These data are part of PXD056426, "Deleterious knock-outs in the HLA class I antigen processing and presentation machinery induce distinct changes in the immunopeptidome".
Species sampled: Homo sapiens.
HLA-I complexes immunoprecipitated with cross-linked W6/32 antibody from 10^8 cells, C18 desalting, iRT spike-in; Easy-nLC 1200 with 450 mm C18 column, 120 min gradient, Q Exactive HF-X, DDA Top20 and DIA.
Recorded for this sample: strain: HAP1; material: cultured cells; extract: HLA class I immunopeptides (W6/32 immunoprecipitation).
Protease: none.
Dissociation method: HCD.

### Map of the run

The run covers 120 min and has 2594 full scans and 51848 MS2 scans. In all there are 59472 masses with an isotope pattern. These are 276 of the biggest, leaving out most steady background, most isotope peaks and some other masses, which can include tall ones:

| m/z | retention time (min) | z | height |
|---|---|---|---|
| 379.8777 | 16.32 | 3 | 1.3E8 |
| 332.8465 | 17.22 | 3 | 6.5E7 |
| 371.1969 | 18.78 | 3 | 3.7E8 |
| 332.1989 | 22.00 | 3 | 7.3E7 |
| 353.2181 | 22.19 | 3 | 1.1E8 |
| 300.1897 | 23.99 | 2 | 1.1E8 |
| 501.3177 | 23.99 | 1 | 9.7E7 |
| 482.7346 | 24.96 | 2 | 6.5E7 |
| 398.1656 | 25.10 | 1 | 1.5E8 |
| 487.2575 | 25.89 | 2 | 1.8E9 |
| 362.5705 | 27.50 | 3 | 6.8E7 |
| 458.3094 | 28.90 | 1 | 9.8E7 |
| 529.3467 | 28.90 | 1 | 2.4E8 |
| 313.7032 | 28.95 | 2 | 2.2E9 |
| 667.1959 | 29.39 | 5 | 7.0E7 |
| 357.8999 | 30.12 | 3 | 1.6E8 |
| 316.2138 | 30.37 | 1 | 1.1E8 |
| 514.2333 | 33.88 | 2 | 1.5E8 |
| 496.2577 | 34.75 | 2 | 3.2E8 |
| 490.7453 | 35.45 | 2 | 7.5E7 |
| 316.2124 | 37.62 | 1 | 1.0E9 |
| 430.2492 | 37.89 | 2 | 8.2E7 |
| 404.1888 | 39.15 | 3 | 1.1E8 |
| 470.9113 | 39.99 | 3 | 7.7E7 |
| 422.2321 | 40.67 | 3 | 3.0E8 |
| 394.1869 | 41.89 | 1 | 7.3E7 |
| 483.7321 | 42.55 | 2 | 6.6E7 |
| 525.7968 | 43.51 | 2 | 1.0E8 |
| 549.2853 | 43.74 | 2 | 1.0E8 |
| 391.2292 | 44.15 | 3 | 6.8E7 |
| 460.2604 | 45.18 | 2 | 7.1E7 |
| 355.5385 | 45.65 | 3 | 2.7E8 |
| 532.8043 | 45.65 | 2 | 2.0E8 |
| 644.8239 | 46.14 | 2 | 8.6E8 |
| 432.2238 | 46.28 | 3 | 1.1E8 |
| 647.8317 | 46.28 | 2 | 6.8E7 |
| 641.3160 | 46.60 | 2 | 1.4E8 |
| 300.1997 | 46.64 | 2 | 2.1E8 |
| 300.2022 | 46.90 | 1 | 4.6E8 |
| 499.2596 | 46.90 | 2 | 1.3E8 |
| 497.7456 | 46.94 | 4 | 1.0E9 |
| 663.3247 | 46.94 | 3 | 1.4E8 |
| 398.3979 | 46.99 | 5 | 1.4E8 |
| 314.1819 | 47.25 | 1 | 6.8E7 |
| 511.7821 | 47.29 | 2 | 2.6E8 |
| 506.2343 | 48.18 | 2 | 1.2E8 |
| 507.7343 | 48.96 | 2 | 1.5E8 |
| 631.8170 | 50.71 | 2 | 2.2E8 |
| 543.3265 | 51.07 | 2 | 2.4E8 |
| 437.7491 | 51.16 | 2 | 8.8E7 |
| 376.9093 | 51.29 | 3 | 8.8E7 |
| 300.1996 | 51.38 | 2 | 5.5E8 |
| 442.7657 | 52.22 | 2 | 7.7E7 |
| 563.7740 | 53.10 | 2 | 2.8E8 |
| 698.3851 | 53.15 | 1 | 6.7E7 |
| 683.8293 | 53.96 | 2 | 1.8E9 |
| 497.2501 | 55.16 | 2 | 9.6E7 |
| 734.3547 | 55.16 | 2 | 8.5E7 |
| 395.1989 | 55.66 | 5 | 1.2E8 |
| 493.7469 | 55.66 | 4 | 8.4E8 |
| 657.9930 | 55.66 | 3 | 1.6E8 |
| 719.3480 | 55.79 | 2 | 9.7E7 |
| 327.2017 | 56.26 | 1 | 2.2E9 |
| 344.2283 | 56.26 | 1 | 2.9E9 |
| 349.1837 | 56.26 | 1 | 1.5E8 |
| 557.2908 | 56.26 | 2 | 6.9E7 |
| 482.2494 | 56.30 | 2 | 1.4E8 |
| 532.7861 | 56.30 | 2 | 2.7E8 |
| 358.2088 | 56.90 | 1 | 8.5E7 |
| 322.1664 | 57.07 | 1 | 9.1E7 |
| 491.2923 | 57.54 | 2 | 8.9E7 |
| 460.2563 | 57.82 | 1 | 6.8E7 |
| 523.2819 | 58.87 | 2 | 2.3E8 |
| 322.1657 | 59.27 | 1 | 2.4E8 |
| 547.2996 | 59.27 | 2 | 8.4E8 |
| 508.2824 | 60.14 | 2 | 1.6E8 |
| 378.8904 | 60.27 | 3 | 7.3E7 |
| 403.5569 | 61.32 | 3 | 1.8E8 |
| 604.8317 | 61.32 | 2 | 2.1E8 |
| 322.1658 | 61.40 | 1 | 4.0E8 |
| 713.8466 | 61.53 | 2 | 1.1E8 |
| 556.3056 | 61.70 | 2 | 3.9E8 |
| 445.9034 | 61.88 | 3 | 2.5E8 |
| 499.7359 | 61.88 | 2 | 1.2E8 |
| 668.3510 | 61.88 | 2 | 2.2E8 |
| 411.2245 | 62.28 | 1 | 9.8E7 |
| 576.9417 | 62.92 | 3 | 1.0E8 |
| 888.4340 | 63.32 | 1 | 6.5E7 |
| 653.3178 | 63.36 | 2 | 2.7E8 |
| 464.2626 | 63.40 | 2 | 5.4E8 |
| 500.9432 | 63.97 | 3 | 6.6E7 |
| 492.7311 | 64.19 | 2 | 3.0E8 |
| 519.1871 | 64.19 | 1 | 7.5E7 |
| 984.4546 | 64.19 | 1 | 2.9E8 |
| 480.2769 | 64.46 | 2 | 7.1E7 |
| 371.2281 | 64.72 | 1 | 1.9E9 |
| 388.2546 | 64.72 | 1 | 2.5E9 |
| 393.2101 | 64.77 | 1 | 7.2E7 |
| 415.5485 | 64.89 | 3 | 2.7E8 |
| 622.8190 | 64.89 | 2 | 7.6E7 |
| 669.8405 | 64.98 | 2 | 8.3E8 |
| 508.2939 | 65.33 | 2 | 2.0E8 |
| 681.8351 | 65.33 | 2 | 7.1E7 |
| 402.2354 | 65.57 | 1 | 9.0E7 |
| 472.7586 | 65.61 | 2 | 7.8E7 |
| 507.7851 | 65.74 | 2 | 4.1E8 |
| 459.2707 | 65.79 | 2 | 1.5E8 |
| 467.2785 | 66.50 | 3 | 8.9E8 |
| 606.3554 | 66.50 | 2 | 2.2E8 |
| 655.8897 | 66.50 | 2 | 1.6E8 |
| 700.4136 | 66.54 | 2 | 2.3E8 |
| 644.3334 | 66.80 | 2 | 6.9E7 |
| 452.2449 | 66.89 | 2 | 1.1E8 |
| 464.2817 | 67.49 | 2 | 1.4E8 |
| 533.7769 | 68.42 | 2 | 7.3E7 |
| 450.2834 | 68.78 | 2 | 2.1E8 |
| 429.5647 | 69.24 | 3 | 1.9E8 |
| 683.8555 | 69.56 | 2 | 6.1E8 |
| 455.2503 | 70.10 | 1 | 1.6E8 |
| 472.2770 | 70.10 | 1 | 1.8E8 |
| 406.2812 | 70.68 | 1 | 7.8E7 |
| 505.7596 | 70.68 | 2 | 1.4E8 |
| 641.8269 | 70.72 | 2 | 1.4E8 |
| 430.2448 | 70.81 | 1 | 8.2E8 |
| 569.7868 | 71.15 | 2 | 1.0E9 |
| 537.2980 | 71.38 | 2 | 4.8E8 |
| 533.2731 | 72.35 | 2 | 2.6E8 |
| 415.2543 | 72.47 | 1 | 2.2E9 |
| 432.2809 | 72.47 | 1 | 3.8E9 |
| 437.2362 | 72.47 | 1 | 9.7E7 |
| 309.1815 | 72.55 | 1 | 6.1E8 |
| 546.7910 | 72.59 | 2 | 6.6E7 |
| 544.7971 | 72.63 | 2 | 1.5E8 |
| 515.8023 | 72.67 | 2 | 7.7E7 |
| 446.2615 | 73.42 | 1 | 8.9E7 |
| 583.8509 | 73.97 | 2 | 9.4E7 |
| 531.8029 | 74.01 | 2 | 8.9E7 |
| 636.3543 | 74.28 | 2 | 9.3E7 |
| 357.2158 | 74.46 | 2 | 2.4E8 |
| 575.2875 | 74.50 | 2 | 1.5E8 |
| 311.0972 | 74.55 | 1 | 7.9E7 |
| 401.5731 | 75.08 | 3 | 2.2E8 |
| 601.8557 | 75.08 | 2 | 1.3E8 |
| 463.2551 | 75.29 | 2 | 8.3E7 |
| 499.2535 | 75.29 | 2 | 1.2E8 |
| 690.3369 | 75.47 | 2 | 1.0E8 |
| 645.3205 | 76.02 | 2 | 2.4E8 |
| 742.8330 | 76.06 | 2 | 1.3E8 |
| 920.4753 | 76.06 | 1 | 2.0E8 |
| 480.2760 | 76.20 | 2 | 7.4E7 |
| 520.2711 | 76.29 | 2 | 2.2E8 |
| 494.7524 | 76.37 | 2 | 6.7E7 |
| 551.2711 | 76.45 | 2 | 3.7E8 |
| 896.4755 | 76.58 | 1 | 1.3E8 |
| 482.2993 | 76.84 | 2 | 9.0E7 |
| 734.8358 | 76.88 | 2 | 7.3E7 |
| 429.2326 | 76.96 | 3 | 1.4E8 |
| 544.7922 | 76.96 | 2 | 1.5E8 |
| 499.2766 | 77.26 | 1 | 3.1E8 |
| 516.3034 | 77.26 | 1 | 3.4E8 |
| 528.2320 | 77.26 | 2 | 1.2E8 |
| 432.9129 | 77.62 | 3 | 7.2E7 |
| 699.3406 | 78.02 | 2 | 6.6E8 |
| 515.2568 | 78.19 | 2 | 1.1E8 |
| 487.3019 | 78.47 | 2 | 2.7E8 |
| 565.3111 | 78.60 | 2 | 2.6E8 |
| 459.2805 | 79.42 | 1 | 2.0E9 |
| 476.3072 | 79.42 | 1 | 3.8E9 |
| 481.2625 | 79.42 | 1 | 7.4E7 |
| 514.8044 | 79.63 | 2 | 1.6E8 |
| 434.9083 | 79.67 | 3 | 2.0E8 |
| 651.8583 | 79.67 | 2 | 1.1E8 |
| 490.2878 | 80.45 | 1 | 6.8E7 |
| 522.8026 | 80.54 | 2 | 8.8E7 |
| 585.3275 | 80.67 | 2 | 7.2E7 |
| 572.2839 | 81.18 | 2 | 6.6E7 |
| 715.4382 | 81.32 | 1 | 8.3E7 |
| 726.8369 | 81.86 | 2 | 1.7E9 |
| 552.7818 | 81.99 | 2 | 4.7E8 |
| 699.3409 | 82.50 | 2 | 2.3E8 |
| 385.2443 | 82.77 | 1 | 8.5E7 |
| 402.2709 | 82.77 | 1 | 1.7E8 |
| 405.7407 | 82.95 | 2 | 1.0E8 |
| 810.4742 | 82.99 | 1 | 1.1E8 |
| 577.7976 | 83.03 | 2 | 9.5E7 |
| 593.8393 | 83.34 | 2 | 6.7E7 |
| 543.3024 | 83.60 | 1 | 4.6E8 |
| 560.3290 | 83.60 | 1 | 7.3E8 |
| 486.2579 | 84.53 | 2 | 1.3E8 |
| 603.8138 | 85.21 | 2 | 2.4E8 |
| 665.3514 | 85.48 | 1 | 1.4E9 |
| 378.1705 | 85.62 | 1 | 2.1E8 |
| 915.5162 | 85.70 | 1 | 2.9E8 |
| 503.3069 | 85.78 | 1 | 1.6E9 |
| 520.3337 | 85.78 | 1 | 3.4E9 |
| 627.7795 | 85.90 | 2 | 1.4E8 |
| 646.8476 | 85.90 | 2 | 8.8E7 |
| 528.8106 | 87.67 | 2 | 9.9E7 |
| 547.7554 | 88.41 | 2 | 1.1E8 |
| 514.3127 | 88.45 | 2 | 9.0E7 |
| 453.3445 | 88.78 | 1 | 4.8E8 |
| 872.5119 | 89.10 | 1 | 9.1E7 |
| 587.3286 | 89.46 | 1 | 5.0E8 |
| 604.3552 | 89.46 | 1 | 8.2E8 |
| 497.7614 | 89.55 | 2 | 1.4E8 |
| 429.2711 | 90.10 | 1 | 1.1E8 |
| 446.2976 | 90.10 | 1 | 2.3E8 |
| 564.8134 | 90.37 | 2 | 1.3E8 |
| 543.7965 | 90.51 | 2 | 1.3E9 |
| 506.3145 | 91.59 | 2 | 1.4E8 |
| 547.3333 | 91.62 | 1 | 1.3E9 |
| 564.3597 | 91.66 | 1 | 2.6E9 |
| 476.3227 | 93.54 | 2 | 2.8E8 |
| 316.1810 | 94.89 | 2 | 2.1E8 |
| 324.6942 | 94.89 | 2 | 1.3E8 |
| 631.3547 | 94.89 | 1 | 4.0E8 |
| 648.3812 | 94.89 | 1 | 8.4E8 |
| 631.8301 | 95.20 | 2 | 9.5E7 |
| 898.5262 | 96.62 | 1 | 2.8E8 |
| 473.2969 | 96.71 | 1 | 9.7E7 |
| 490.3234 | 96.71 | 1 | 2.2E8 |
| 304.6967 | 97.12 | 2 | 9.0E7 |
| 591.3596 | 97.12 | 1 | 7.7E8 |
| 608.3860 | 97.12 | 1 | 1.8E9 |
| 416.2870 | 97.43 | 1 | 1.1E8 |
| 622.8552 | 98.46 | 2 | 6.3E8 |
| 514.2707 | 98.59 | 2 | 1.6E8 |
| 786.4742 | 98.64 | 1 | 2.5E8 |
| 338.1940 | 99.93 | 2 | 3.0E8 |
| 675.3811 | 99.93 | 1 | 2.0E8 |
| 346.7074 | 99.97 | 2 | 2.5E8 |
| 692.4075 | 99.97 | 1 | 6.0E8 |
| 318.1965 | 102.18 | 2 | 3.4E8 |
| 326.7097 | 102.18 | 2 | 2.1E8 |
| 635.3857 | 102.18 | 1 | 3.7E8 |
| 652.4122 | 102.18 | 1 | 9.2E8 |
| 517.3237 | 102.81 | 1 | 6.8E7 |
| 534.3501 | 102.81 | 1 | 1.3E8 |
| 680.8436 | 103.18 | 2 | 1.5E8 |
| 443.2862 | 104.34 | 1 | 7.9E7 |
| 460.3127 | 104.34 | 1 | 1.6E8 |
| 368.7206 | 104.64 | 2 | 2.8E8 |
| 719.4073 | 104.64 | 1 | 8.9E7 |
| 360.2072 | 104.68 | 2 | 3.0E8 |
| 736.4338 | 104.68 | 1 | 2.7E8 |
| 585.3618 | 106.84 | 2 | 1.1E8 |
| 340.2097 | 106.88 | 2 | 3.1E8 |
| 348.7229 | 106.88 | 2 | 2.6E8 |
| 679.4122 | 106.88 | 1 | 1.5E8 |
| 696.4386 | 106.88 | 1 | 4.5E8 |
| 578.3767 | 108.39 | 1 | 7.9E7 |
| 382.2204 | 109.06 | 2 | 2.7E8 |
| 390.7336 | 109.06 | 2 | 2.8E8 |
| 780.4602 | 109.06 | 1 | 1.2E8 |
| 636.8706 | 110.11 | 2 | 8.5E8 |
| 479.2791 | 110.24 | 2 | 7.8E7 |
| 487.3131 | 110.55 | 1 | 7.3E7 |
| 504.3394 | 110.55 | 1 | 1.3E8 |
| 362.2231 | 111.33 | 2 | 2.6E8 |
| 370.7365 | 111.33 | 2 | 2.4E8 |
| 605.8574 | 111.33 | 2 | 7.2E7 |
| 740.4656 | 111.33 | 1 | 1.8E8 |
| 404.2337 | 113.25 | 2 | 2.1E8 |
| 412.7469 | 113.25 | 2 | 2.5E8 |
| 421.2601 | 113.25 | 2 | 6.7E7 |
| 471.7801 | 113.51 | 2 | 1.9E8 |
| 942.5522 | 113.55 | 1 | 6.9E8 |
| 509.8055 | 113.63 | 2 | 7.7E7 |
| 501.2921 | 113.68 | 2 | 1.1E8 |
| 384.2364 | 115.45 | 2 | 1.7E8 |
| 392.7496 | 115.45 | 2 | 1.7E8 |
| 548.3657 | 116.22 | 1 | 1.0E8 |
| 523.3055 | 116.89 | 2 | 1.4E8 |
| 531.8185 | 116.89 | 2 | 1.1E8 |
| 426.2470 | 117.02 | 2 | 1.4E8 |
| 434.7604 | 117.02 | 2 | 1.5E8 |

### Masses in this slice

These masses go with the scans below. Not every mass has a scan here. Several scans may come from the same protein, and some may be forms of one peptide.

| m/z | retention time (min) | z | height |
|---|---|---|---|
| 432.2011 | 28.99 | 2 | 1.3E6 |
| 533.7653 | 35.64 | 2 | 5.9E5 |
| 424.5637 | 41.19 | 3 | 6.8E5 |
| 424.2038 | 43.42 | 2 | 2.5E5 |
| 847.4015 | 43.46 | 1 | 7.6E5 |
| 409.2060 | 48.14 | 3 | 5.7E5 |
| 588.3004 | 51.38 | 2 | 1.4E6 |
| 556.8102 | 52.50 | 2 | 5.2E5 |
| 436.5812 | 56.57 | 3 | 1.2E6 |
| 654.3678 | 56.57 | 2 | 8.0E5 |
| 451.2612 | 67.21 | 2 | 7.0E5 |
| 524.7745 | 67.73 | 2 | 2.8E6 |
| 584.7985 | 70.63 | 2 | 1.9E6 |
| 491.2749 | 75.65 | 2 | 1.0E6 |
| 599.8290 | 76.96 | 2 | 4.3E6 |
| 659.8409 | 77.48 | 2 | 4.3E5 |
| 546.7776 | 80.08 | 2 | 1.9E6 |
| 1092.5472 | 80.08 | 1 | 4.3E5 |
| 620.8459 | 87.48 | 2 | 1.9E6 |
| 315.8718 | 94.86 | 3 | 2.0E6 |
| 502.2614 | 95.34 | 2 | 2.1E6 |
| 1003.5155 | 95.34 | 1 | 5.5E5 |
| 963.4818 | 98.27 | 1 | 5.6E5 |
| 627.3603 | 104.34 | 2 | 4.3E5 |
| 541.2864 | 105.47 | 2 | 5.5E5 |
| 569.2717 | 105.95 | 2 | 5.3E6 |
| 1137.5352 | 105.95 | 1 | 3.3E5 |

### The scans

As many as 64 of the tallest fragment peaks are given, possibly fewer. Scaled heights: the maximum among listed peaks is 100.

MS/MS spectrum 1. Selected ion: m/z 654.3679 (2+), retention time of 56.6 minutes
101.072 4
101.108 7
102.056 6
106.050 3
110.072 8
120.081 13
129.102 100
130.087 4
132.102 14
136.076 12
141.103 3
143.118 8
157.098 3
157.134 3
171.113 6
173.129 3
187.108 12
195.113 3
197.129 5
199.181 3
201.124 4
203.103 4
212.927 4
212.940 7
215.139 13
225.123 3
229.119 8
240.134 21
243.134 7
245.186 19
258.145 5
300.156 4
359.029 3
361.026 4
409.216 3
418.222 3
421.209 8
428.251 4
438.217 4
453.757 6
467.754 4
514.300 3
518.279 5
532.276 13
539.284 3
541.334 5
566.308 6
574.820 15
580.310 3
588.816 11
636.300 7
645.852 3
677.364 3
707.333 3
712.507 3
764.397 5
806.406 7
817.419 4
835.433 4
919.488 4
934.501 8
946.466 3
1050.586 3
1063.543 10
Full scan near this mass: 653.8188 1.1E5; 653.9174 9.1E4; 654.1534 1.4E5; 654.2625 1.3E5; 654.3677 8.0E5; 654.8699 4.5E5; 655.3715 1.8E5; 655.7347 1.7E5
Sequence: KEYSQKAVEIL [firm]
Ions assigned: 240.134 [b2-H2O] | 245.186 [y2] | 132.102 [y1] | 532.276 [b9++] | 136.076 [imm. Y] | 588.816 [b10++] | 1063.543 [b9] | 934.501 [b8] | 421.209 [b3] | 101.108 [a1] | 636.300 [b5] | 102.056 [imm. E] | 764.397 [b6] | 258.145 [b2] | 467.754 [b8++] | 300.156 [int AVE] | 835.433 [b7] | 428.251 [int KAVE] | 817.419 [b7-H2O] | 101.072 [imm. Q] | 645.852 [precursor-NH3++] | 1050.586 [y9] | 580.310 [b10-NH3++] | 409.216 [b7-H2O++] | 418.222 [b7++]

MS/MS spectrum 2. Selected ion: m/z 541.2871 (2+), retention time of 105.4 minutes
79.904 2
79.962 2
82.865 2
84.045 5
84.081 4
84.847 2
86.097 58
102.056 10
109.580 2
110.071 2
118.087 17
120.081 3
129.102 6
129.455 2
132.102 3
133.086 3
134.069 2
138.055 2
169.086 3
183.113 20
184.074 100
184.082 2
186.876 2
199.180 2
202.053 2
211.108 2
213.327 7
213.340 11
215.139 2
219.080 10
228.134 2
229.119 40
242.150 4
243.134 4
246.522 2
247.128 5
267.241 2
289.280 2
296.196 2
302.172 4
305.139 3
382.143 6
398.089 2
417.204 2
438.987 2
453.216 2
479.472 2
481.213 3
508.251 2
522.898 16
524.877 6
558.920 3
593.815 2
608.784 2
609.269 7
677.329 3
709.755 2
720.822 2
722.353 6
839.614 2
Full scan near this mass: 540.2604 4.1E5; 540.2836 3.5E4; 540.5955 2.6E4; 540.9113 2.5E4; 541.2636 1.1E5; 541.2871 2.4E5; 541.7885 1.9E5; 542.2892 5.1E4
Sequence: AM[Oxidation]YVQLIEV [firm]
Ions assigned: 86.097 [imm. L/I] | 229.119 [y2-H2O] | 118.087 [y1] | 102.056 [imm. E] | 219.080 [b2] | 609.269 [b5] | 722.353 [b6] | 382.143 [b3] | 84.045 [imm. E-H2O] | 247.128 [y2] | 481.213 [b4] | 453.216 [a4]

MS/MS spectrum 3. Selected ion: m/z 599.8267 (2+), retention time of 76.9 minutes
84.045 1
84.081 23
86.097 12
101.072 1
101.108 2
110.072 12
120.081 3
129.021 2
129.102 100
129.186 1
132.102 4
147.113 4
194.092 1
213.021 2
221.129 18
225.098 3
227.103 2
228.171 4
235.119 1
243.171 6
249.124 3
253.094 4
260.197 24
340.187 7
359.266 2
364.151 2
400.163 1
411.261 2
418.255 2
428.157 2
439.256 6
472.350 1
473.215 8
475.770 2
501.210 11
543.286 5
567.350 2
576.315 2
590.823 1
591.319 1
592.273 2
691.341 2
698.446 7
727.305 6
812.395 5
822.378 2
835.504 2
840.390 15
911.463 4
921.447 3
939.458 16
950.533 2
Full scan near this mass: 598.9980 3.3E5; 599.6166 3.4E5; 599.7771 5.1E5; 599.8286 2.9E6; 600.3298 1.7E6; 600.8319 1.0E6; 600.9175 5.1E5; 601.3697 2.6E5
Sequence: TFDHPELVKL [good]
Ions assigned: 260.197 [y2] | 84.081 [imm. K-NH3] | 221.129 [a2] | 939.458 [b8] | 840.390 [b7] | 110.072 [imm. H] | 86.097 [imm. L/I] | 501.210 [b4] | 473.215 [a4] | 340.187 [int PEL] | 698.446 [y6] | 727.305 [b6] | 243.171 [y2-NH3] | 439.256 [int PELV] | 812.395 [a7] | 253.094 [int DH] | 911.463 [a8] | 228.171 [int VK] | 132.102 [y1] | 225.098 [int DH-CO] | 249.124 [b2] | 120.081 [imm. F] | 921.447 [b8-H2O] | 227.103 [int PE] | 364.151 [b3] | 950.533 [y8] | 418.255 [y7++] | 359.266 [y3] | 822.378 [b7-H2O] | 101.108 [imm. K] | 567.350 [int PELVK] | 835.504 [y7] | 475.770 [y8++] | 235.119 [int HP] | 591.319 [precursor-NH3++] | 472.350 [y4] | 84.045 [imm. E-H2O] | 400.163 [int FDH] | 590.823 [precursor-H2O++]

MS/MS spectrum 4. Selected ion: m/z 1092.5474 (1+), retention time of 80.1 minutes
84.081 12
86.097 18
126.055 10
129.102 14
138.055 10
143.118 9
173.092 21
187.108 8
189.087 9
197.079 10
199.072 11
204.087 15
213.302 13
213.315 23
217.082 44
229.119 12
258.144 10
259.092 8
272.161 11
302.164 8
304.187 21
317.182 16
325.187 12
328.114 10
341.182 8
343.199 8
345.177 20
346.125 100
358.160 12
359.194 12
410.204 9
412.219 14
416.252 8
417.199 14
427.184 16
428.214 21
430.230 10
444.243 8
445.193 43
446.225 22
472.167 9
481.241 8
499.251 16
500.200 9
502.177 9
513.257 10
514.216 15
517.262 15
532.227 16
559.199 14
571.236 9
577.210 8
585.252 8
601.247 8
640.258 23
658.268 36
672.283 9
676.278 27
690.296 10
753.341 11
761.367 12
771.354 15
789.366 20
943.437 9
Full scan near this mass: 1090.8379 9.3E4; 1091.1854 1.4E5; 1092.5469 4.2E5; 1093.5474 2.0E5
Sequence: SEEVSSGITAL [firm]
Ions assigned: 346.125 [b3] | 217.082 [b2] | 445.193 [b4] | 658.268 [b7-H2O] | 676.278 [b7] | 304.187 [y3] | 345.177 [int SSGI] | 789.366 [b8] | 86.097 [imm. L/I] | 532.227 [b5] | 514.216 [b5-H2O] | 771.354 [b8-H2O] | 417.199 [a4] | 359.194 [int SGIT] | 761.367 [a8] | 358.160 [int EEV] | 272.161 [int GIT] | 258.144 [int SGI] | 189.087 [a2] | 943.437 [b10-H2O] | 601.247 [b6-H2O] | 343.199 [int GITA]

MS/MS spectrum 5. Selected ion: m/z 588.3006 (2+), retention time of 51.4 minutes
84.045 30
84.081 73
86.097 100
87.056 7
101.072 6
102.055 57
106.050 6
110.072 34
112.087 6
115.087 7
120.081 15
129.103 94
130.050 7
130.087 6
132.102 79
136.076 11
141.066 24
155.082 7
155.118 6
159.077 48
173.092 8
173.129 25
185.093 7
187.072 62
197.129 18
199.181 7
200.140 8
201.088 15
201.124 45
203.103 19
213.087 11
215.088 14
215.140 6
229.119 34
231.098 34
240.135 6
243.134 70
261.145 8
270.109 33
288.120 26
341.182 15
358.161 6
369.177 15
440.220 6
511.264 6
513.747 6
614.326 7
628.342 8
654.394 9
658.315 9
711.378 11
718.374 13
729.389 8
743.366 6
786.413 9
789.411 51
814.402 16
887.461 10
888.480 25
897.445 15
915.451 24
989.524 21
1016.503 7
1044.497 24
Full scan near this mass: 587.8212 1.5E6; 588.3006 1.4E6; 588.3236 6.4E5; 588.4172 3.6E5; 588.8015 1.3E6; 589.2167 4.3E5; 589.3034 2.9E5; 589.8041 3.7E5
Sequence: GETVAREATEL [firm]
Ions assigned: 86.097 [imm. L/I] | 132.102 [y1] | 243.134 [y2-H2O] | 187.072 [b2] | 102.055 [imm. E] | 789.411 [y7] | 159.077 [a2] | 201.124 [int TV] | 231.098 [int ET] | 270.109 [b3-H2O] | 84.045 [imm. E-H2O] | 288.120 [b3] | 173.129 [int TV-CO] | 888.480 [y8] | 915.451 [b9] | 1044.497 [b10] | 989.524 [y9] | 203.103 [int ET-CO] | 814.402 [b8] | 897.445 [b9-H2O] | 201.088 [int EA] | 369.177 [b4-H2O] | 718.374 [y6] | 213.087 [int ET-H2O] | 887.461 [a9] | 786.413 [a8] | 173.092 [int AT] | 261.145 [y2] | 1016.503 [a10] | 155.082 [int AT-H2O] | 614.326 [b6] | 112.087 [imm. R-NH3] | 743.366 [b7] | 513.747 [b10-H2O++]

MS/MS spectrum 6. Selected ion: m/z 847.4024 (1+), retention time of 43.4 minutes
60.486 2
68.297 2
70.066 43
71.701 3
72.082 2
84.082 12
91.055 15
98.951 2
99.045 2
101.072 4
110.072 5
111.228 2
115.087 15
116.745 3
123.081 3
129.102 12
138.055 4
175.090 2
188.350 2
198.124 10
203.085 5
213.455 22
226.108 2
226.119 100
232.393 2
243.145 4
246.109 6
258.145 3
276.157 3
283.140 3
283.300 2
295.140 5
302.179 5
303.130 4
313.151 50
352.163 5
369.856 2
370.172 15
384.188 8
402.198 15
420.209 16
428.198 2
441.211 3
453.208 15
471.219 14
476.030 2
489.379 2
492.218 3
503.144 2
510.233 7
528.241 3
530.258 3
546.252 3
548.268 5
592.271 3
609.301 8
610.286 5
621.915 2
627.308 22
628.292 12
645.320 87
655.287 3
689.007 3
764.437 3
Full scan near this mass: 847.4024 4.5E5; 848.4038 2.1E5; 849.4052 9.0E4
Sequence: AMPQSGTGV [firm]
Ions assigned: 645.320 [y7] | 313.151 [int PQS] | 70.066 [imm. P] | 627.308 [y7-H2O] | 420.209 [y5] | 402.198 [y5-H2O] | 370.172 [int PQSG] | 471.219 [int PQSGT] | 628.292 [y7-NH3] | 246.109 [int SGT] | 203.085 [b2] | 295.140 [int PQS-H2O] | 548.268 [y6] | 303.130 [int SGTG] | 101.072 [imm. Q] | 276.157 [y3] | 258.145 [y3-H2O] | 530.258 [y6-H2O] | 528.241 [int PQSGTG] | 655.287 [b7-H2O] | 428.198 [b4] | 72.082 [imm. V] | 175.090 [a2]

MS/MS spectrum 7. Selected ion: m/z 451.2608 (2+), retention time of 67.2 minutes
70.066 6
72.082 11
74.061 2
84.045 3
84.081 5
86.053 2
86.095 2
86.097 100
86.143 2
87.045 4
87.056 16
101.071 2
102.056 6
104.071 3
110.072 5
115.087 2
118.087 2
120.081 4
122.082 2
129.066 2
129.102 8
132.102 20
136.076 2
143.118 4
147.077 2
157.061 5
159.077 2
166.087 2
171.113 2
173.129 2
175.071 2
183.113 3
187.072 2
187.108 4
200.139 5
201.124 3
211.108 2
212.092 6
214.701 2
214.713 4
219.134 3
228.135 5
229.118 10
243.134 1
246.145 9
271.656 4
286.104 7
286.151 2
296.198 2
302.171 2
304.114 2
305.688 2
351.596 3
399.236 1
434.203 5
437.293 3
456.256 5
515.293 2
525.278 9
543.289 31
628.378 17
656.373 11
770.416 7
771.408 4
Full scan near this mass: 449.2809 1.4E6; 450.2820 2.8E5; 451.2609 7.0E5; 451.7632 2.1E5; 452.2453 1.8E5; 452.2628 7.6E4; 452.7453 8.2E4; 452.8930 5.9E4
Sequence: REIGSINL [firm]
Ions assigned: 86.097 [imm. L/I] | 543.289 [b5] | 132.102 [y1] | 628.378 [a6] | 87.056 [imm. N] | 656.373 [b6] | 229.118 [y2-NH3] | 246.145 [y2] | 525.278 [b5-H2O] | 770.416 [b7] | 102.056 [imm. E] | 456.256 [b4] | 228.135 [y2-H2O] | 143.118 [int IG-CO] | 201.124 [int SI] | 84.045 [imm. E-H2O] | 183.113 [int SI-H2O] | 515.293 [a5] | 173.129 [int SI-CO] | 171.113 [int IG] | 286.151 [b2] | 399.236 [b3] | 243.134 [int EI]

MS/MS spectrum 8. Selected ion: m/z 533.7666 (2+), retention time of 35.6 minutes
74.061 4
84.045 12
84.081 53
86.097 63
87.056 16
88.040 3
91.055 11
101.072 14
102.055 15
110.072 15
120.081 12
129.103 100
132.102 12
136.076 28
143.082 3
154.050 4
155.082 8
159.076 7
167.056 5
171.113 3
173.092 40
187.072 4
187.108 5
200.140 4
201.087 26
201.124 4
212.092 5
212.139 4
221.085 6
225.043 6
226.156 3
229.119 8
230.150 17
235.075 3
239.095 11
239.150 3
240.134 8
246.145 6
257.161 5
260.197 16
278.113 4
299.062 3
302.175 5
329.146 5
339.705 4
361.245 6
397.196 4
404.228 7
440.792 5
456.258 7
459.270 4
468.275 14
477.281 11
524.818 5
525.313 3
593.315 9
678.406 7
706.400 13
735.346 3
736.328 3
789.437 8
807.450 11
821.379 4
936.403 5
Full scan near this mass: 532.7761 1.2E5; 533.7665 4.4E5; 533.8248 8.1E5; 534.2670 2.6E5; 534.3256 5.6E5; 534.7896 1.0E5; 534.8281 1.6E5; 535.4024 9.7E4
Sequence: AEQKSNYNL [speculative]
Ions assigned: 86.097 [imm. L/I] | 84.081 [imm. K-NH3] | 173.092 [a2] | 136.076 [imm. Y] | 201.087 [b2] | 87.056 [imm. N] | 102.055 [imm. E] | 101.072 [imm. Q] | 132.102 [y1] | 84.045 [imm. E-H2O] | 229.119 [y2-NH3] | 246.145 [y2] | 329.146 [b3] | 821.379 [b7]

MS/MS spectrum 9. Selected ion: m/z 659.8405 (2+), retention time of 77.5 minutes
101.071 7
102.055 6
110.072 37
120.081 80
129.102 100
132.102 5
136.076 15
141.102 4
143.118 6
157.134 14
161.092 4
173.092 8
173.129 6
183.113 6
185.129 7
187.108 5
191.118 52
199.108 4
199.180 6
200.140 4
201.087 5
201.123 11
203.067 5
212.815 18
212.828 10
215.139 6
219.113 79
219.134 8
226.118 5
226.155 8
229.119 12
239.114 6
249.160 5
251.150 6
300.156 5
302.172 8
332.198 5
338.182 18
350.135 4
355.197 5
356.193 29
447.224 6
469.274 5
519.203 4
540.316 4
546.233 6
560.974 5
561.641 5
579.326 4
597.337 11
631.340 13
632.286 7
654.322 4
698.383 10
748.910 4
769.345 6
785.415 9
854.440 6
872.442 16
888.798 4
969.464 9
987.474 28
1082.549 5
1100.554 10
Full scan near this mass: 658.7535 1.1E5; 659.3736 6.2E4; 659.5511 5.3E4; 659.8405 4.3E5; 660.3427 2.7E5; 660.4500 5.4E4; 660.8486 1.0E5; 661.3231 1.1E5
Sequence: FAIDSSTGAIHTV [firm]
Ions assigned: 120.081 [imm. F] | 219.113 [b2] | 191.118 [a2] | 110.072 [imm. H] | 356.193 [y3] | 987.474 [y10] | 338.182 [y3-H2O] | 872.442 [y9] | 157.134 [int AI-CO] | 229.119 [int ID] | 597.337 [y6] | 201.123 [y2-H2O] | 698.383 [y7] | 785.415 [y8] | 969.464 [y10-H2O] | 219.134 [y2] | 185.129 [int AI] | 447.224 [b4] | 854.440 [y9-H2O] | 239.114 [int HT] | 251.150 [int IH] | 469.274 [y4] | 203.067 [int DS] | 332.198 [b3] | 300.156 [int AID] | 1082.549 [y11-H2O] | 579.326 [y6-H2O] | 540.316 [y5]

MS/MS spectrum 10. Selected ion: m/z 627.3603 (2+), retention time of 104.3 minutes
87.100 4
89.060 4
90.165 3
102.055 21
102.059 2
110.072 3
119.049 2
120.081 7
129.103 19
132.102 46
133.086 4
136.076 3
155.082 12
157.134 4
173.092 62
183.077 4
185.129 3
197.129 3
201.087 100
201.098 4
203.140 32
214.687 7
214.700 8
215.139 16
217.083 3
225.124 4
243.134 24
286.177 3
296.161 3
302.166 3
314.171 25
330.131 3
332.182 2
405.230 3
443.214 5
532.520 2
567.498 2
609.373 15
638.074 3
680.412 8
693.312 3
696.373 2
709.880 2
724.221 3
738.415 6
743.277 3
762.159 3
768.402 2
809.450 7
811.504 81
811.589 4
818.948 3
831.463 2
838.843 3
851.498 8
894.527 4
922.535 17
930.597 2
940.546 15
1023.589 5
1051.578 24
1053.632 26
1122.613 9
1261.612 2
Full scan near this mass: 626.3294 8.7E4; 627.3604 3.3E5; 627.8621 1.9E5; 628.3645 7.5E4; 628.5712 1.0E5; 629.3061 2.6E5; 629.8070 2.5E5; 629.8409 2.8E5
Sequence: AELEPRLLEAL [firm]
Ions assigned: 201.087 [b2] | 811.504 [y7] | 173.092 [a2] | 132.102 [y1] | 203.140 [y2] | 1053.632 [y9] | 314.171 [b3] | 243.134 [int EL] | 1051.578 [b9] | 102.055 [imm. E] | 922.535 [b8] | 215.139 [int EL-CO] | 940.546 [y8] | 609.373 [int PRLLE] | 1122.613 [b10] | 680.412 [int PRLLEA] | 809.450 [b7] | 443.214 [b4] | 1023.589 [a9] | 225.124 [int EL-H2O] | 183.077 [b2-H2O] | 405.230 [b7++] | 296.161 [b3-H2O] | 286.177 [a3] | 185.129 [y2-H2O] | 332.182 [y3] | 696.373 [b6]

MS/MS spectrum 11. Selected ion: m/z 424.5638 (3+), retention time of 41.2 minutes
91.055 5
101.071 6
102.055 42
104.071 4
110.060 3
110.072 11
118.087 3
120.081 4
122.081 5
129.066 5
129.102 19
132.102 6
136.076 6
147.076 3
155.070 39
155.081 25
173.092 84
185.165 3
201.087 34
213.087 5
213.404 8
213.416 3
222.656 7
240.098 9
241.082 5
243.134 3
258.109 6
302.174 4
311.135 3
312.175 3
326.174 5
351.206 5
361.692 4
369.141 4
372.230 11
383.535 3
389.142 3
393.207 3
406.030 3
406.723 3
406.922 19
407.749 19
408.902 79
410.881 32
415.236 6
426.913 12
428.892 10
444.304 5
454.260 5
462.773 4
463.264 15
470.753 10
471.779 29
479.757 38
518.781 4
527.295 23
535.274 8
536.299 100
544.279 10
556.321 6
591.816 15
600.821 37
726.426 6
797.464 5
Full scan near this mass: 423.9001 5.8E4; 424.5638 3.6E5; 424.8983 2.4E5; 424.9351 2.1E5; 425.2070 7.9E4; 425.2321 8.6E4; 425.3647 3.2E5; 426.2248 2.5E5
Sequence: AEEQAGLERRL [firm]
Ions assigned: 536.299 [y9++] | 173.092 [a2] | 102.055 [imm. E] | 600.821 [y10++] | 201.087 [b2] | 471.779 [y8++] | 527.295 [y9-H2O++] | 407.749 [y7++] | 463.264 [y8-NH3++] | 591.816 [y10-H2O++] | 372.230 [y6++] | 240.098 [int EQ-H2O] | 222.656 [y3++] | 132.102 [y1] | 726.426 [y6-NH3] | 556.321 [y4-NH3] | 101.071 [imm. Q] | 258.109 [int EQ] | 444.304 [y3] | 797.464 [y7-NH3] | 129.066 [int AG] | 462.773 [y8-H2O++] | 243.134 [int LE]

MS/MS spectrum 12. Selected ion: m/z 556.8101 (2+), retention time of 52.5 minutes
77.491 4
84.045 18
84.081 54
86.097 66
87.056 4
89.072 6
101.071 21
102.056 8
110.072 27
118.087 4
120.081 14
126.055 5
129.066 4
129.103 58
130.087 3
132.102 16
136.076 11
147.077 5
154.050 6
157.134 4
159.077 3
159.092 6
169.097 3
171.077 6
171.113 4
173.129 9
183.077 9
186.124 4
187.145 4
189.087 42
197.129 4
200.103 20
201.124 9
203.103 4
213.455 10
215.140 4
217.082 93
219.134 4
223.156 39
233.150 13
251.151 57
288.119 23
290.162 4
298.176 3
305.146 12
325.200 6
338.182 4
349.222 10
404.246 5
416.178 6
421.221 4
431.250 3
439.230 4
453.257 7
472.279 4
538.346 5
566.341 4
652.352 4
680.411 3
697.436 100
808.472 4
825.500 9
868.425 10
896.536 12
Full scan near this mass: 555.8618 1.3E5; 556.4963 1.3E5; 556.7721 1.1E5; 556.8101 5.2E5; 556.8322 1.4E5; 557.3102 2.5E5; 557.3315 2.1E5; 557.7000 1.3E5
Sequence: SEAQPARQIL [firm]
Ions assigned: 697.436 [y6] | 217.082 [b2] | 86.097 [imm. L/I] | 189.087 [a2] | 288.119 [b3] | 101.071 [imm. Q] | 200.103 [int AQ] | 84.045 [imm. E-H2O] | 132.102 [y1] | 896.536 [y8] | 868.425 [b8] | 349.222 [y6++] | 825.500 [y7] | 102.056 [imm. E] | 453.257 [int QPAR] | 325.200 [int PAR] | 416.178 [b4] | 808.472 [y7-NH3] | 566.341 [int PARQI] | 680.411 [y6-NH3] | 169.097 [int PA]

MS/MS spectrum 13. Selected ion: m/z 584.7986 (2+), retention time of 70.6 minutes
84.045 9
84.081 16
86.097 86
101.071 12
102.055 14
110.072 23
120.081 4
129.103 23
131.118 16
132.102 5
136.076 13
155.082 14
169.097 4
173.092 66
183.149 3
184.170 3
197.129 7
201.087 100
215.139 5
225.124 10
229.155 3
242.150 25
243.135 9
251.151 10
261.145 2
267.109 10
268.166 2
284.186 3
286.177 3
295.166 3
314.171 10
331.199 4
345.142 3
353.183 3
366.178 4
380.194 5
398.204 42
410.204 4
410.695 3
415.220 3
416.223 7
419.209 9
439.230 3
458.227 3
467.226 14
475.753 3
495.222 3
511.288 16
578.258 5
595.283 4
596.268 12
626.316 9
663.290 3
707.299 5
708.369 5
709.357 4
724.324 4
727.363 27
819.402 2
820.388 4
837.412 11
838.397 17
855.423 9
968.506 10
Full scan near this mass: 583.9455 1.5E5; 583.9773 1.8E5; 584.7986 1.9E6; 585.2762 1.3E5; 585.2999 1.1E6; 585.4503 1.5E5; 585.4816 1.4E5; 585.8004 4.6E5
Sequence: AELQTDIHEL [firm]
Ions assigned: 201.087 [b2] | 86.097 [imm. L/I] | 173.092 [a2] | 398.204 [y3] | 727.363 [y6] | 242.150 [int LQ] | 110.072 [imm. H] | 838.397 [y7-NH3] | 511.288 [y4] | 102.055 [imm. E] | 467.226 [int TDIH] | 101.071 [imm. Q] | 837.412 [y7-H2O] | 267.109 [int HE] | 968.506 [y8] | 251.151 [int IH] | 314.171 [b3] | 243.135 [y2-H2O] | 855.423 [y7] | 84.045 [imm. E-H2O] | 419.209 [y7-H2O++] | 626.316 [y5] | 380.194 [y3-H2O] | 132.102 [y1] | 709.357 [y6-H2O] | 366.178 [int DIH] | 495.222 [int DIHE] | 475.753 [y8-H2O++] | 458.227 [int LQTD] | 345.142 [int QTD] | 286.177 [a3] | 261.145 [y2]

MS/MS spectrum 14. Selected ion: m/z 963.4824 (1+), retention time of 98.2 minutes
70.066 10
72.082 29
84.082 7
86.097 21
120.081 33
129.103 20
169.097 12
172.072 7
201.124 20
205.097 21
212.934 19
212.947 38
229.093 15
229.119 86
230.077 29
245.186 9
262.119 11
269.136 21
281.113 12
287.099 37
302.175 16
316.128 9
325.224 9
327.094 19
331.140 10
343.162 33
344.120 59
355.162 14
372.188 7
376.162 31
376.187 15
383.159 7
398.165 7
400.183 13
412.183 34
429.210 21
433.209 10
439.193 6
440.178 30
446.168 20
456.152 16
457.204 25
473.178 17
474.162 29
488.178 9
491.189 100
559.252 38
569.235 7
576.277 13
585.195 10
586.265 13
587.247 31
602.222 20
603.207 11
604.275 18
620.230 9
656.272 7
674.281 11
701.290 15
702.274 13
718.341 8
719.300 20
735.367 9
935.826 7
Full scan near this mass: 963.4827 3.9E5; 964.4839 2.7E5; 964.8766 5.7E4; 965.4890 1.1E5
Sequence: NNDIFDLL [tentative] or VEFGGNDLL [speculative]
Ions assigned (first sequence): 344.120 [b3] | 120.081 [imm. F] | 343.162 [int NDI] | 587.247 [b5-NH3] | 440.178 [b4-NH3] | 457.204 [b4] | 429.210 [a4] | 86.097 [imm. L/I] | 719.300 [b6] | 604.275 [b5] | 229.093 [b2] | 376.187 [int DIF] | 701.290 [b6-H2O] | 586.265 [b5-H2O] | 702.274 [b6-NH3] | 576.277 [a5] | 316.128 [a3] | 245.186 [y2] | 439.193 [b4-H2O]

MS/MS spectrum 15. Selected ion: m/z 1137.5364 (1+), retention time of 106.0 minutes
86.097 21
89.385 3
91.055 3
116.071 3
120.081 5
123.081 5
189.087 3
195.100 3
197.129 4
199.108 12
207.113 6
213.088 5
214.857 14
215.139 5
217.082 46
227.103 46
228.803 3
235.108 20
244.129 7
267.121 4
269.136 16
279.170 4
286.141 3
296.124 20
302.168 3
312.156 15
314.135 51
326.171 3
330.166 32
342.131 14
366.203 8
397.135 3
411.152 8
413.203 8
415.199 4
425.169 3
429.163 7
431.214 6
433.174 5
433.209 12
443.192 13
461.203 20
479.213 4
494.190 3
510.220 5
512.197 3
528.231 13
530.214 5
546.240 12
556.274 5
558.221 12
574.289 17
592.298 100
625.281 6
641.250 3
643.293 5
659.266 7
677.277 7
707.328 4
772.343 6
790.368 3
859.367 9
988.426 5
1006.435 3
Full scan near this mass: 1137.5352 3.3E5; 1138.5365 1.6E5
Sequence: SEITDPESFL [firm]
Ions assigned: 592.298 [y5] | 314.135 [int TDP] | 227.103 [int PE] | 217.082 [b2] | 330.166 [b3] | 86.097 [imm. L/I] | 461.203 [int PESF] | 235.108 [int SF] | 296.124 [int TDP-H2O] | 574.289 [y5-H2O] | 342.131 [int DPE] | 528.231 [b5-H2O] | 546.240 [b5] | 199.108 [int PE-CO] | 859.367 [b8] | 366.203 [y3] | 429.163 [int DPES] | 207.113 [int SF-CO] | 431.214 [b4] | 772.343 [b7] | 625.281 [b6-H2O] | 120.081 [imm. F] | 643.293 [b6] | 213.088 [int DP] | 215.139 [int IT] | 988.426 [b9-H2O] | 707.328 [y6] | 279.170 [y2] | 197.129 [int IT-H2O] | 1006.435 [b9] | 302.168 [a3] | 189.087 [a2] | 790.368 [y7-H2O]

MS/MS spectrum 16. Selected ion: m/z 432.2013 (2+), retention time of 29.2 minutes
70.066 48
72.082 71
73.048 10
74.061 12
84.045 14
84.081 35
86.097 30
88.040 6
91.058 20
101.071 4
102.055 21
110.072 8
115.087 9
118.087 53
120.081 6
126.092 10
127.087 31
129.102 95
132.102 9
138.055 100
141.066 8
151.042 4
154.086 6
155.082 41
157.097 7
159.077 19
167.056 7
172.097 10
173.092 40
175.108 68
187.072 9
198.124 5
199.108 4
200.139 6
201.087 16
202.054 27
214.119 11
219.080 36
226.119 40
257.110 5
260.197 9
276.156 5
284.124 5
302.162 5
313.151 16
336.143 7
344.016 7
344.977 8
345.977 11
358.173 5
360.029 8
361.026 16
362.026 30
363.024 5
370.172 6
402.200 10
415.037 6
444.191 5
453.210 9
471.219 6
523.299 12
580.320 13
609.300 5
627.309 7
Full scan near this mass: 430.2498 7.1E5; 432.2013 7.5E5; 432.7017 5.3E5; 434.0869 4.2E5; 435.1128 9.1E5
Relative to scan 6, this peptide measures about 15.99 Da heavier. Recurring here: scan 6's y3. Shifted by that mass: scan 6's b2 to 219.080, b4 to 444.191.
Sequence: AM[Oxidation]PQSGTGV [firm]
Ions assigned: 72.082 [imm. V] | 175.108 [y2] | 118.087 [y1] | 70.066 [imm. P] | 155.082 [b2-CH4SO] | 219.080 [b2] | 313.151 [int PQS] | 84.045 [imm. Q-NH3] | 74.061 [imm. T] | 402.200 [y5-H2O] | 627.309 [y7-H2O] | 157.097 [y2-H2O] | 370.172 [int PQSG] | 471.219 [int PQSGT] | 276.156 [y3] | 444.191 [b4] | 101.071 [imm. Q]

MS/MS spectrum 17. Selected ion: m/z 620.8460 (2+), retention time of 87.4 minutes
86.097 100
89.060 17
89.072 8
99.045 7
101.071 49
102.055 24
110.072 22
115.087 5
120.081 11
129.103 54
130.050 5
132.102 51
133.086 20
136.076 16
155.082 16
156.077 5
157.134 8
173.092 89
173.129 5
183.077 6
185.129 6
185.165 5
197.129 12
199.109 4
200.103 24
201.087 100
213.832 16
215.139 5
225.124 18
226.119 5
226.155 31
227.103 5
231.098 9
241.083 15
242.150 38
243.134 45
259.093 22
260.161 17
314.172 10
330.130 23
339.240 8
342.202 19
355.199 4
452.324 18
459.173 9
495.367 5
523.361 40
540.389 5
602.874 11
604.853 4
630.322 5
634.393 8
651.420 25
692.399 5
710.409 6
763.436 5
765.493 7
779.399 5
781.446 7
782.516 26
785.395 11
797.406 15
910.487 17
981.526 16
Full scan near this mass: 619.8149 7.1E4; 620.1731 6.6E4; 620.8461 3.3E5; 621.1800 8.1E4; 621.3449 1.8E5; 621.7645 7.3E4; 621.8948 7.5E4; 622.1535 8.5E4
Sequence: AEEEPKLLAQL [firm]
Ions assigned: 201.087 [b2] | 86.097 [imm. L/I] | 173.092 [a2] | 132.102 [y1] | 101.071 [imm. Q] | 243.134 [y2-NH3] | 523.361 [int PKLLA] | 242.150 [y2-H2O] | 226.155 [int PK] | 782.516 [y7] | 651.420 [int PKLLAQ] | 200.103 [int AQ] | 102.055 [imm. E] | 330.130 [b3] | 259.093 [int EE] | 452.324 [int PKLL] | 910.487 [b8] | 260.161 [y2] | 981.526 [b9] | 797.406 [b7] | 241.083 [int EE-H2O] | 314.172 [y3-NH3] | 459.173 [b4] | 231.098 [int EE-CO] | 157.134 [int LA-CO] | 339.240 [int PKL] | 765.493 [y7-NH3] | 183.077 [b2-H2O] | 185.129 [int LA] | 779.399 [b7-H2O] | 227.103 [int EP] | 199.109 [int EP-CO] | 355.199 [int EPK]

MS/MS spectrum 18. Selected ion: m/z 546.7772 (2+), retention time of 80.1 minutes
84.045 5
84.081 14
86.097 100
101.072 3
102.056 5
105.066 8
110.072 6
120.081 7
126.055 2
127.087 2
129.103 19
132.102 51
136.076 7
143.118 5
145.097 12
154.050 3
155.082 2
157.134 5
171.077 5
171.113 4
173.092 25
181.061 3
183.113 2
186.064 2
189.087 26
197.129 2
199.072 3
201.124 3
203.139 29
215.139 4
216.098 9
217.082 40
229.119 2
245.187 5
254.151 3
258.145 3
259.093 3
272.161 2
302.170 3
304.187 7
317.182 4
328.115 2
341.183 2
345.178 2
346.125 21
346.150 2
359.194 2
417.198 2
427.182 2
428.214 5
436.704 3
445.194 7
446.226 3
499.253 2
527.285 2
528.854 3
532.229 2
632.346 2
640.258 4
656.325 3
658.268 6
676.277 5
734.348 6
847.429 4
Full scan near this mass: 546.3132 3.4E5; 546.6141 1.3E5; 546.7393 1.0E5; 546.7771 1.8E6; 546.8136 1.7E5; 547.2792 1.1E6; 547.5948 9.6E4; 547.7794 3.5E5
Same neutral mass as scan 4, in a different charge state and at about the same time. The peaks in common include that scan's b2, b3, b4, b5, b7 and y3.
Sequence: SEEVSSGITAL [firm]
Ions assigned: 86.097 [imm. L/I] | 132.102 [y1] | 217.082 [b2] | 203.139 [y2] | 189.087 [a2] | 173.092 [int TA] | 346.125 [b3] | 145.097 [int TA-CO] | 304.187 [y3] | 445.194 [b4] | 658.268 [b7-H2O] | 84.045 [imm. E-H2O] | 102.056 [imm. E] | 676.277 [b7] | 143.118 [int GI-CO] | 215.139 [int IT] | 171.113 [int GI] | 199.072 [b2-H2O] | 201.124 [int EV-CO] | 258.145 [int SGI] | 259.093 [int EE] | 254.151 [int GIT-H2O] | 155.082 [int TA-H2O] | 229.119 [int EV] | 197.129 [int IT-H2O] | 359.194 [int SGIT] | 272.161 [int GIT] | 328.115 [b3-H2O] | 532.229 [b5] | 427.182 [b4-H2O] | 345.178 [int SSGI] | 417.198 [a4]

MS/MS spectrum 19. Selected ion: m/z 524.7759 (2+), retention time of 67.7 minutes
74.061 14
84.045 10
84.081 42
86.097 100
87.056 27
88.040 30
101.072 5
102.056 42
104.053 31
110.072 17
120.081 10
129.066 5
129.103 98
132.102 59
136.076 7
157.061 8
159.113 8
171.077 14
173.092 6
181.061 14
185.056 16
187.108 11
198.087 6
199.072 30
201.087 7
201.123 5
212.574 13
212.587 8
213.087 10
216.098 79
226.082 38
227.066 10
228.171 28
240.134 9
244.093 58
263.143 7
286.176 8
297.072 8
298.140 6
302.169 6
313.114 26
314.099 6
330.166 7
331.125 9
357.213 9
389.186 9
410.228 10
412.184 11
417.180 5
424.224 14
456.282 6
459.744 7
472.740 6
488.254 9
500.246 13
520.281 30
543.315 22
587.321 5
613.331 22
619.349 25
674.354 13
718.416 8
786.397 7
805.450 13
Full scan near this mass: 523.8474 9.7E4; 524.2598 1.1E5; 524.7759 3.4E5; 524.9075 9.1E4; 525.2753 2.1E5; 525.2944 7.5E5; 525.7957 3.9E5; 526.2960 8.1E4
Sequence: NESVVKEML [firm]
Ions assigned: 86.097 [imm. L/I] | 216.098 [a2] | 132.102 [y1] | 244.093 [b2] | 102.056 [imm. E] | 84.081 [imm. K-NH3] | 226.082 [b2-H2O] | 104.053 [imm. M] | 520.281 [y4] | 228.171 [int VK] | 87.056 [a1] | 313.114 [b3-H2O] | 619.349 [y5] | 805.450 [y7] | 187.108 [int SV] | 412.184 [b4-H2O] | 227.066 [b2-NH3] | 84.045 [imm. E-H2O] | 357.213 [int VKE] | 331.125 [b3] | 488.254 [int VKEM] | 389.186 [int KEM] | 286.176 [int SVV] | 718.416 [y6] | 159.113 [int SV-CO] | 263.143 [y2] | 786.397 [b7] | 456.282 [int VVKE] | 314.099 [b3-NH3]

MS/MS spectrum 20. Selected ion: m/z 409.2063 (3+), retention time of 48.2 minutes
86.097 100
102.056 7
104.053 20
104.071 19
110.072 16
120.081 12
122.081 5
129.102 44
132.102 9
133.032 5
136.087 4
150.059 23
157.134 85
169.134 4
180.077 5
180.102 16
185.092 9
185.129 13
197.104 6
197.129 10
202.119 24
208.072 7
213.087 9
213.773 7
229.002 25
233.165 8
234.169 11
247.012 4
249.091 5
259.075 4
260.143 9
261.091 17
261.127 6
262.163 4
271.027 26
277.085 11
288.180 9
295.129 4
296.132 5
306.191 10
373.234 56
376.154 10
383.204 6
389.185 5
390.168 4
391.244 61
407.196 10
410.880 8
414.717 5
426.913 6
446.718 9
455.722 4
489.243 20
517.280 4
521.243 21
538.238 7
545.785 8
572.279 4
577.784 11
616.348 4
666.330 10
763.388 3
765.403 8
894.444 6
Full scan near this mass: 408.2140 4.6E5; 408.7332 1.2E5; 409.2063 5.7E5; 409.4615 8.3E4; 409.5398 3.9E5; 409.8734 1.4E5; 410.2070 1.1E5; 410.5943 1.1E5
Sequence: ALM[Oxidation]EVKMKEM [firm]
Ions assigned: 86.097 [imm. L/I] | 157.134 [a2] | 150.059 [y1] | 521.243 [y8++] | 489.243 [y8-CH4SO++] | 104.053 [imm. M] | 261.091 [y2-H2O] | 185.129 [b2] | 577.784 [y9++] | 666.330 [y5] | 376.154 [int M[Oxidation]EV] | 407.196 [y3] | 765.403 [y6] | 545.785 [y9-CH4SO++] | 538.238 [y4] | 102.056 [imm. E] | 894.444 [y7] | 383.204 [y6++] | 389.185 [y3-H2O] | 390.168 [y3-NH3] | 517.280 [int KMKE]

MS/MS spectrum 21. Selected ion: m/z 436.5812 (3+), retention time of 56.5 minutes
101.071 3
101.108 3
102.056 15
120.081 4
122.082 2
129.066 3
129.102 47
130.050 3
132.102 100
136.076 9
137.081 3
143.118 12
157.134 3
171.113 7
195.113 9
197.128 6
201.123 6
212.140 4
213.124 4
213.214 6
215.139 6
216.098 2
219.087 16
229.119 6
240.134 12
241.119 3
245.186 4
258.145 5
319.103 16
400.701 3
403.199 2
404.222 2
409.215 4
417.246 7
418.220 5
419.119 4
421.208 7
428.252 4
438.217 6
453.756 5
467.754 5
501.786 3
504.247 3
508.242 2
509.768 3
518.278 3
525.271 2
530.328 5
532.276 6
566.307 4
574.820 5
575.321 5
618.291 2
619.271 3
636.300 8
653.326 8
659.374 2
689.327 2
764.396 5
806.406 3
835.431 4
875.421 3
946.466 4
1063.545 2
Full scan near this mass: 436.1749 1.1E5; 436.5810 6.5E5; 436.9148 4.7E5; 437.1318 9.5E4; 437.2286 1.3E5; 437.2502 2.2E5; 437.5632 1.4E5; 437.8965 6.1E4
Same neutral mass as scan 1, in a different charge state and at about the same time. The peaks in common include that scan's b6, b7, b7++, b8++, b9, b9++, y1 and y2.
Sequence: KEYSQKAVEIL [firm]
Ions assigned: 132.102 [y1] | 102.056 [imm. E] | 240.134 [b2-H2O] | 143.118 [int AV-CO] | 136.076 [imm. Y] | 636.300 [b5] | 171.113 [int AV] | 421.208 [b3] | 532.276 [b9++] | 229.119 [int VE] | 201.123 [int VE-CO] | 467.754 [b8++] | 418.220 [b7++] | 764.396 [b6] | 258.145 [b2] | 245.186 [y2] | 835.431 [b7] | 428.252 [int KAVE] | 409.215 [b7-H2O++] | 101.108 [a1] | 619.271 [b5-NH3] | 241.119 [b2-NH3] | 101.071 [imm. Q] | 1063.545 [b9] | 216.098 [int SQ] | 403.199 [b3-H2O] | 508.242 [b4] | 618.291 [b5-H2O]

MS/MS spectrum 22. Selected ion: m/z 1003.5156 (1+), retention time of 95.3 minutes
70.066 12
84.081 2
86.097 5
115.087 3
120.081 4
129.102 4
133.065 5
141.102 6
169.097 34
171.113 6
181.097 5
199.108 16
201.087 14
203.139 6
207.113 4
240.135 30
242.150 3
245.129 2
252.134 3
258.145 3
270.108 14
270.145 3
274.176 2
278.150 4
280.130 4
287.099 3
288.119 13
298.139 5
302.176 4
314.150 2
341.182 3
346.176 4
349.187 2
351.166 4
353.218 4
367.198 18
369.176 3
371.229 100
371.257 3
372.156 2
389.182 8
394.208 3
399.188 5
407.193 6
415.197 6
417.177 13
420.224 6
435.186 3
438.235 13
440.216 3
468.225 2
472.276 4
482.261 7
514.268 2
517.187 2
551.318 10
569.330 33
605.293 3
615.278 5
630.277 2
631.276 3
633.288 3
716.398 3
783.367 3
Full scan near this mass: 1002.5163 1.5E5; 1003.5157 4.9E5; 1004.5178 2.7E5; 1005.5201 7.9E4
Sequence: AESFPTPAAL [firm]
Ions assigned: 371.229 [y4] | 169.097 [int PA] | 569.330 [y6] | 240.135 [int PAA] | 367.198 [int PTPA] | 199.108 [int PT] | 201.087 [b2] | 288.119 [b3] | 438.235 [int PTPAA] | 70.066 [imm. P] | 551.318 [y6-H2O] | 141.102 [int PA-CO] | 203.139 [y2] | 171.113 [int PT-CO] | 407.193 [a4] | 181.097 [int PT-H2O] | 615.278 [b6-H2O] | 86.097 [imm. L/I] | 120.081 [imm. F] | 353.218 [y4-H2O] | 346.176 [int FPT] | 472.276 [y5] | 605.293 [a6] | 252.134 [int TPA-H2O] | 716.398 [y7] | 270.145 [int TPA] | 435.186 [b4] | 341.182 [int TPAA] | 783.367 [b8-H2O] | 633.288 [b6] | 245.129 [int FP] | 274.176 [y3]

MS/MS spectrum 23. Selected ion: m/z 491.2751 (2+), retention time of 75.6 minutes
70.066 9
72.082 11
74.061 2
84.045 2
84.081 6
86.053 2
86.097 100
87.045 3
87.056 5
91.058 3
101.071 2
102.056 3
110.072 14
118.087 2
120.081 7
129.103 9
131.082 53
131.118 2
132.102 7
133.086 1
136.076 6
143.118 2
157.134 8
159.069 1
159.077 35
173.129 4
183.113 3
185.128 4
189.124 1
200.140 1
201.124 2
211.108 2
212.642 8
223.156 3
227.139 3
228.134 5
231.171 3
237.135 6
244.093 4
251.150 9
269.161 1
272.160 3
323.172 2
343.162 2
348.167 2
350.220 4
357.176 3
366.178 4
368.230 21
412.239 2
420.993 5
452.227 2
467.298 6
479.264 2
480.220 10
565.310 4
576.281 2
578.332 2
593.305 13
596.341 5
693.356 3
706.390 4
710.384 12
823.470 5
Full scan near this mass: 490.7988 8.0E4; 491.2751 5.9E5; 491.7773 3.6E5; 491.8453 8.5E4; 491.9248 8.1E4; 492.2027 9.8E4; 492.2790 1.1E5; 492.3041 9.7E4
Sequence: SALNEVHLV [firm]
Ions assigned: 86.097 [imm. L/I] | 131.082 [a2] | 159.077 [b2] | 368.230 [y3] | 110.072 [imm. H] | 710.384 [y6] | 72.082 [imm. V] | 480.220 [int NEVH] | 251.150 [int HL] | 157.134 [int AL-CO] | 237.135 [int VH] | 467.298 [y4] | 87.056 [imm. N] | 228.134 [int LN] | 596.341 [y5] | 823.470 [y7] | 366.178 [int EVH] | 350.220 [y3-H2O] | 185.128 [int AL] | 244.093 [int NE] | 272.160 [b3] | 357.176 [int LNE] | 693.356 [y6-NH3] | 223.156 [int HL-CO] | 231.171 [y2] | 102.056 [imm. E] | 84.045 [imm. E-H2O] | 343.162 [int NEV] | 479.264 [int EVHL] | 118.087 [y1] | 578.332 [y5-H2O] | 348.167 [int EVH-H2O] | 412.239 [y7++] | 200.140 [int LN-CO]

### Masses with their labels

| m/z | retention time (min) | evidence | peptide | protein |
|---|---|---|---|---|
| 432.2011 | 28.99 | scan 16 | AM[Oxidation]PQSGTGV | PSMD14 |
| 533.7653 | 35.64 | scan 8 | AEQKSNYNL (only a guess) | FAT1, if the peptide is right |
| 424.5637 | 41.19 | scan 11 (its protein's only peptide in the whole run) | AEEQAGLERRL | TRIM41 (rests on one peptide) |
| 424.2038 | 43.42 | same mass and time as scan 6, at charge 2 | AMPQSGTGV | PSMD14 |
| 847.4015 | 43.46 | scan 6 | AMPQSGTGV | PSMD14 |
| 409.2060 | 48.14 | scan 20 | ALM[Oxidation]EVKMKEM | THAP11 |
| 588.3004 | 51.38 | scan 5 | GETVAREATEL | RCCD1 |
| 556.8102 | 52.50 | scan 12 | SEAQPARQIL | SCAP |
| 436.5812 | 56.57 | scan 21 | KEYSQKAVEIL | UBR4 |
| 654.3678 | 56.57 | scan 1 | KEYSQKAVEIL | UBR4 |
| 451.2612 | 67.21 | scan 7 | REIGSINL | SEC63 |
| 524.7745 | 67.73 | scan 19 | NESVVKEML | PSMD14 |
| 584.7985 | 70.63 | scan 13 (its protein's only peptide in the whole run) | AELQTDIHEL | PLXNA1 (or a close relative) (rests on one peptide) |
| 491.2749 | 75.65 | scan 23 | SALNEVHLV | UBR4 |
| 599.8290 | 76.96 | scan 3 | TFDHPELVKL | CCT2 |
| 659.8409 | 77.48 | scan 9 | FAIDSSTGAIHTV | FAT1 |
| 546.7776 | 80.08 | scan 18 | SEEVSSGITAL | SCAP |
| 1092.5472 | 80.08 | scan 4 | SEEVSSGITAL | SCAP |
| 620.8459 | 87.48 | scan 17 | AEEEPKLLAQL | PLCB3 |
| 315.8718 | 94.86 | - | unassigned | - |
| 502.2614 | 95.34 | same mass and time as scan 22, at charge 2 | AESFPTPAAL | INSM1 |
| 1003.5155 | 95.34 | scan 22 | AESFPTPAAL | INSM1 |
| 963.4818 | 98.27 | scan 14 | NNDIFDLL (uncertain) | - |
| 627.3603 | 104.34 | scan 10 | AELEPRLLEAL | RCCD1 |
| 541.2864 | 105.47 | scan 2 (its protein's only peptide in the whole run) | AM[Oxidation]YVQLIEV | KLHL15 (rests on one peptide) |
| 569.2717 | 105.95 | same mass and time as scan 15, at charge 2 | SEITDPESFL | UBR4 |
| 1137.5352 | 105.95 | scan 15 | SEITDPESFL | UBR4 |

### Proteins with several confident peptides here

- Scans 1, 15, 21 and 23: 3 peptides of E3 ubiquitin-protein ligase UBR4 (UBR4, Q5T4S7). These scans cover residues 3046-3054, 3487-3497 and 5166-5175 of its 5183 residues.
- Scans 4, 12 and 18: 2 peptides of Sterol regulatory element-binding protein cleavage-activating protein (SCAP, Q12770). These scans cover residues 1003-1013 and 1242-1251 of its 1279 residues.
- Scans 5 and 10: 2 peptides of RCC1 domain-containing protein 1 (RCCD1, A6NED2). These scans cover residues 197-207 and 253-263 of its 376 residues.
- Scans 6, 16 and 19: 2 peptides of 26S proteasome non-ATPase regulatory subunit 14 (PSMD14, O00487). These scans cover residues 74-82 and 241-249 of its 310 residues.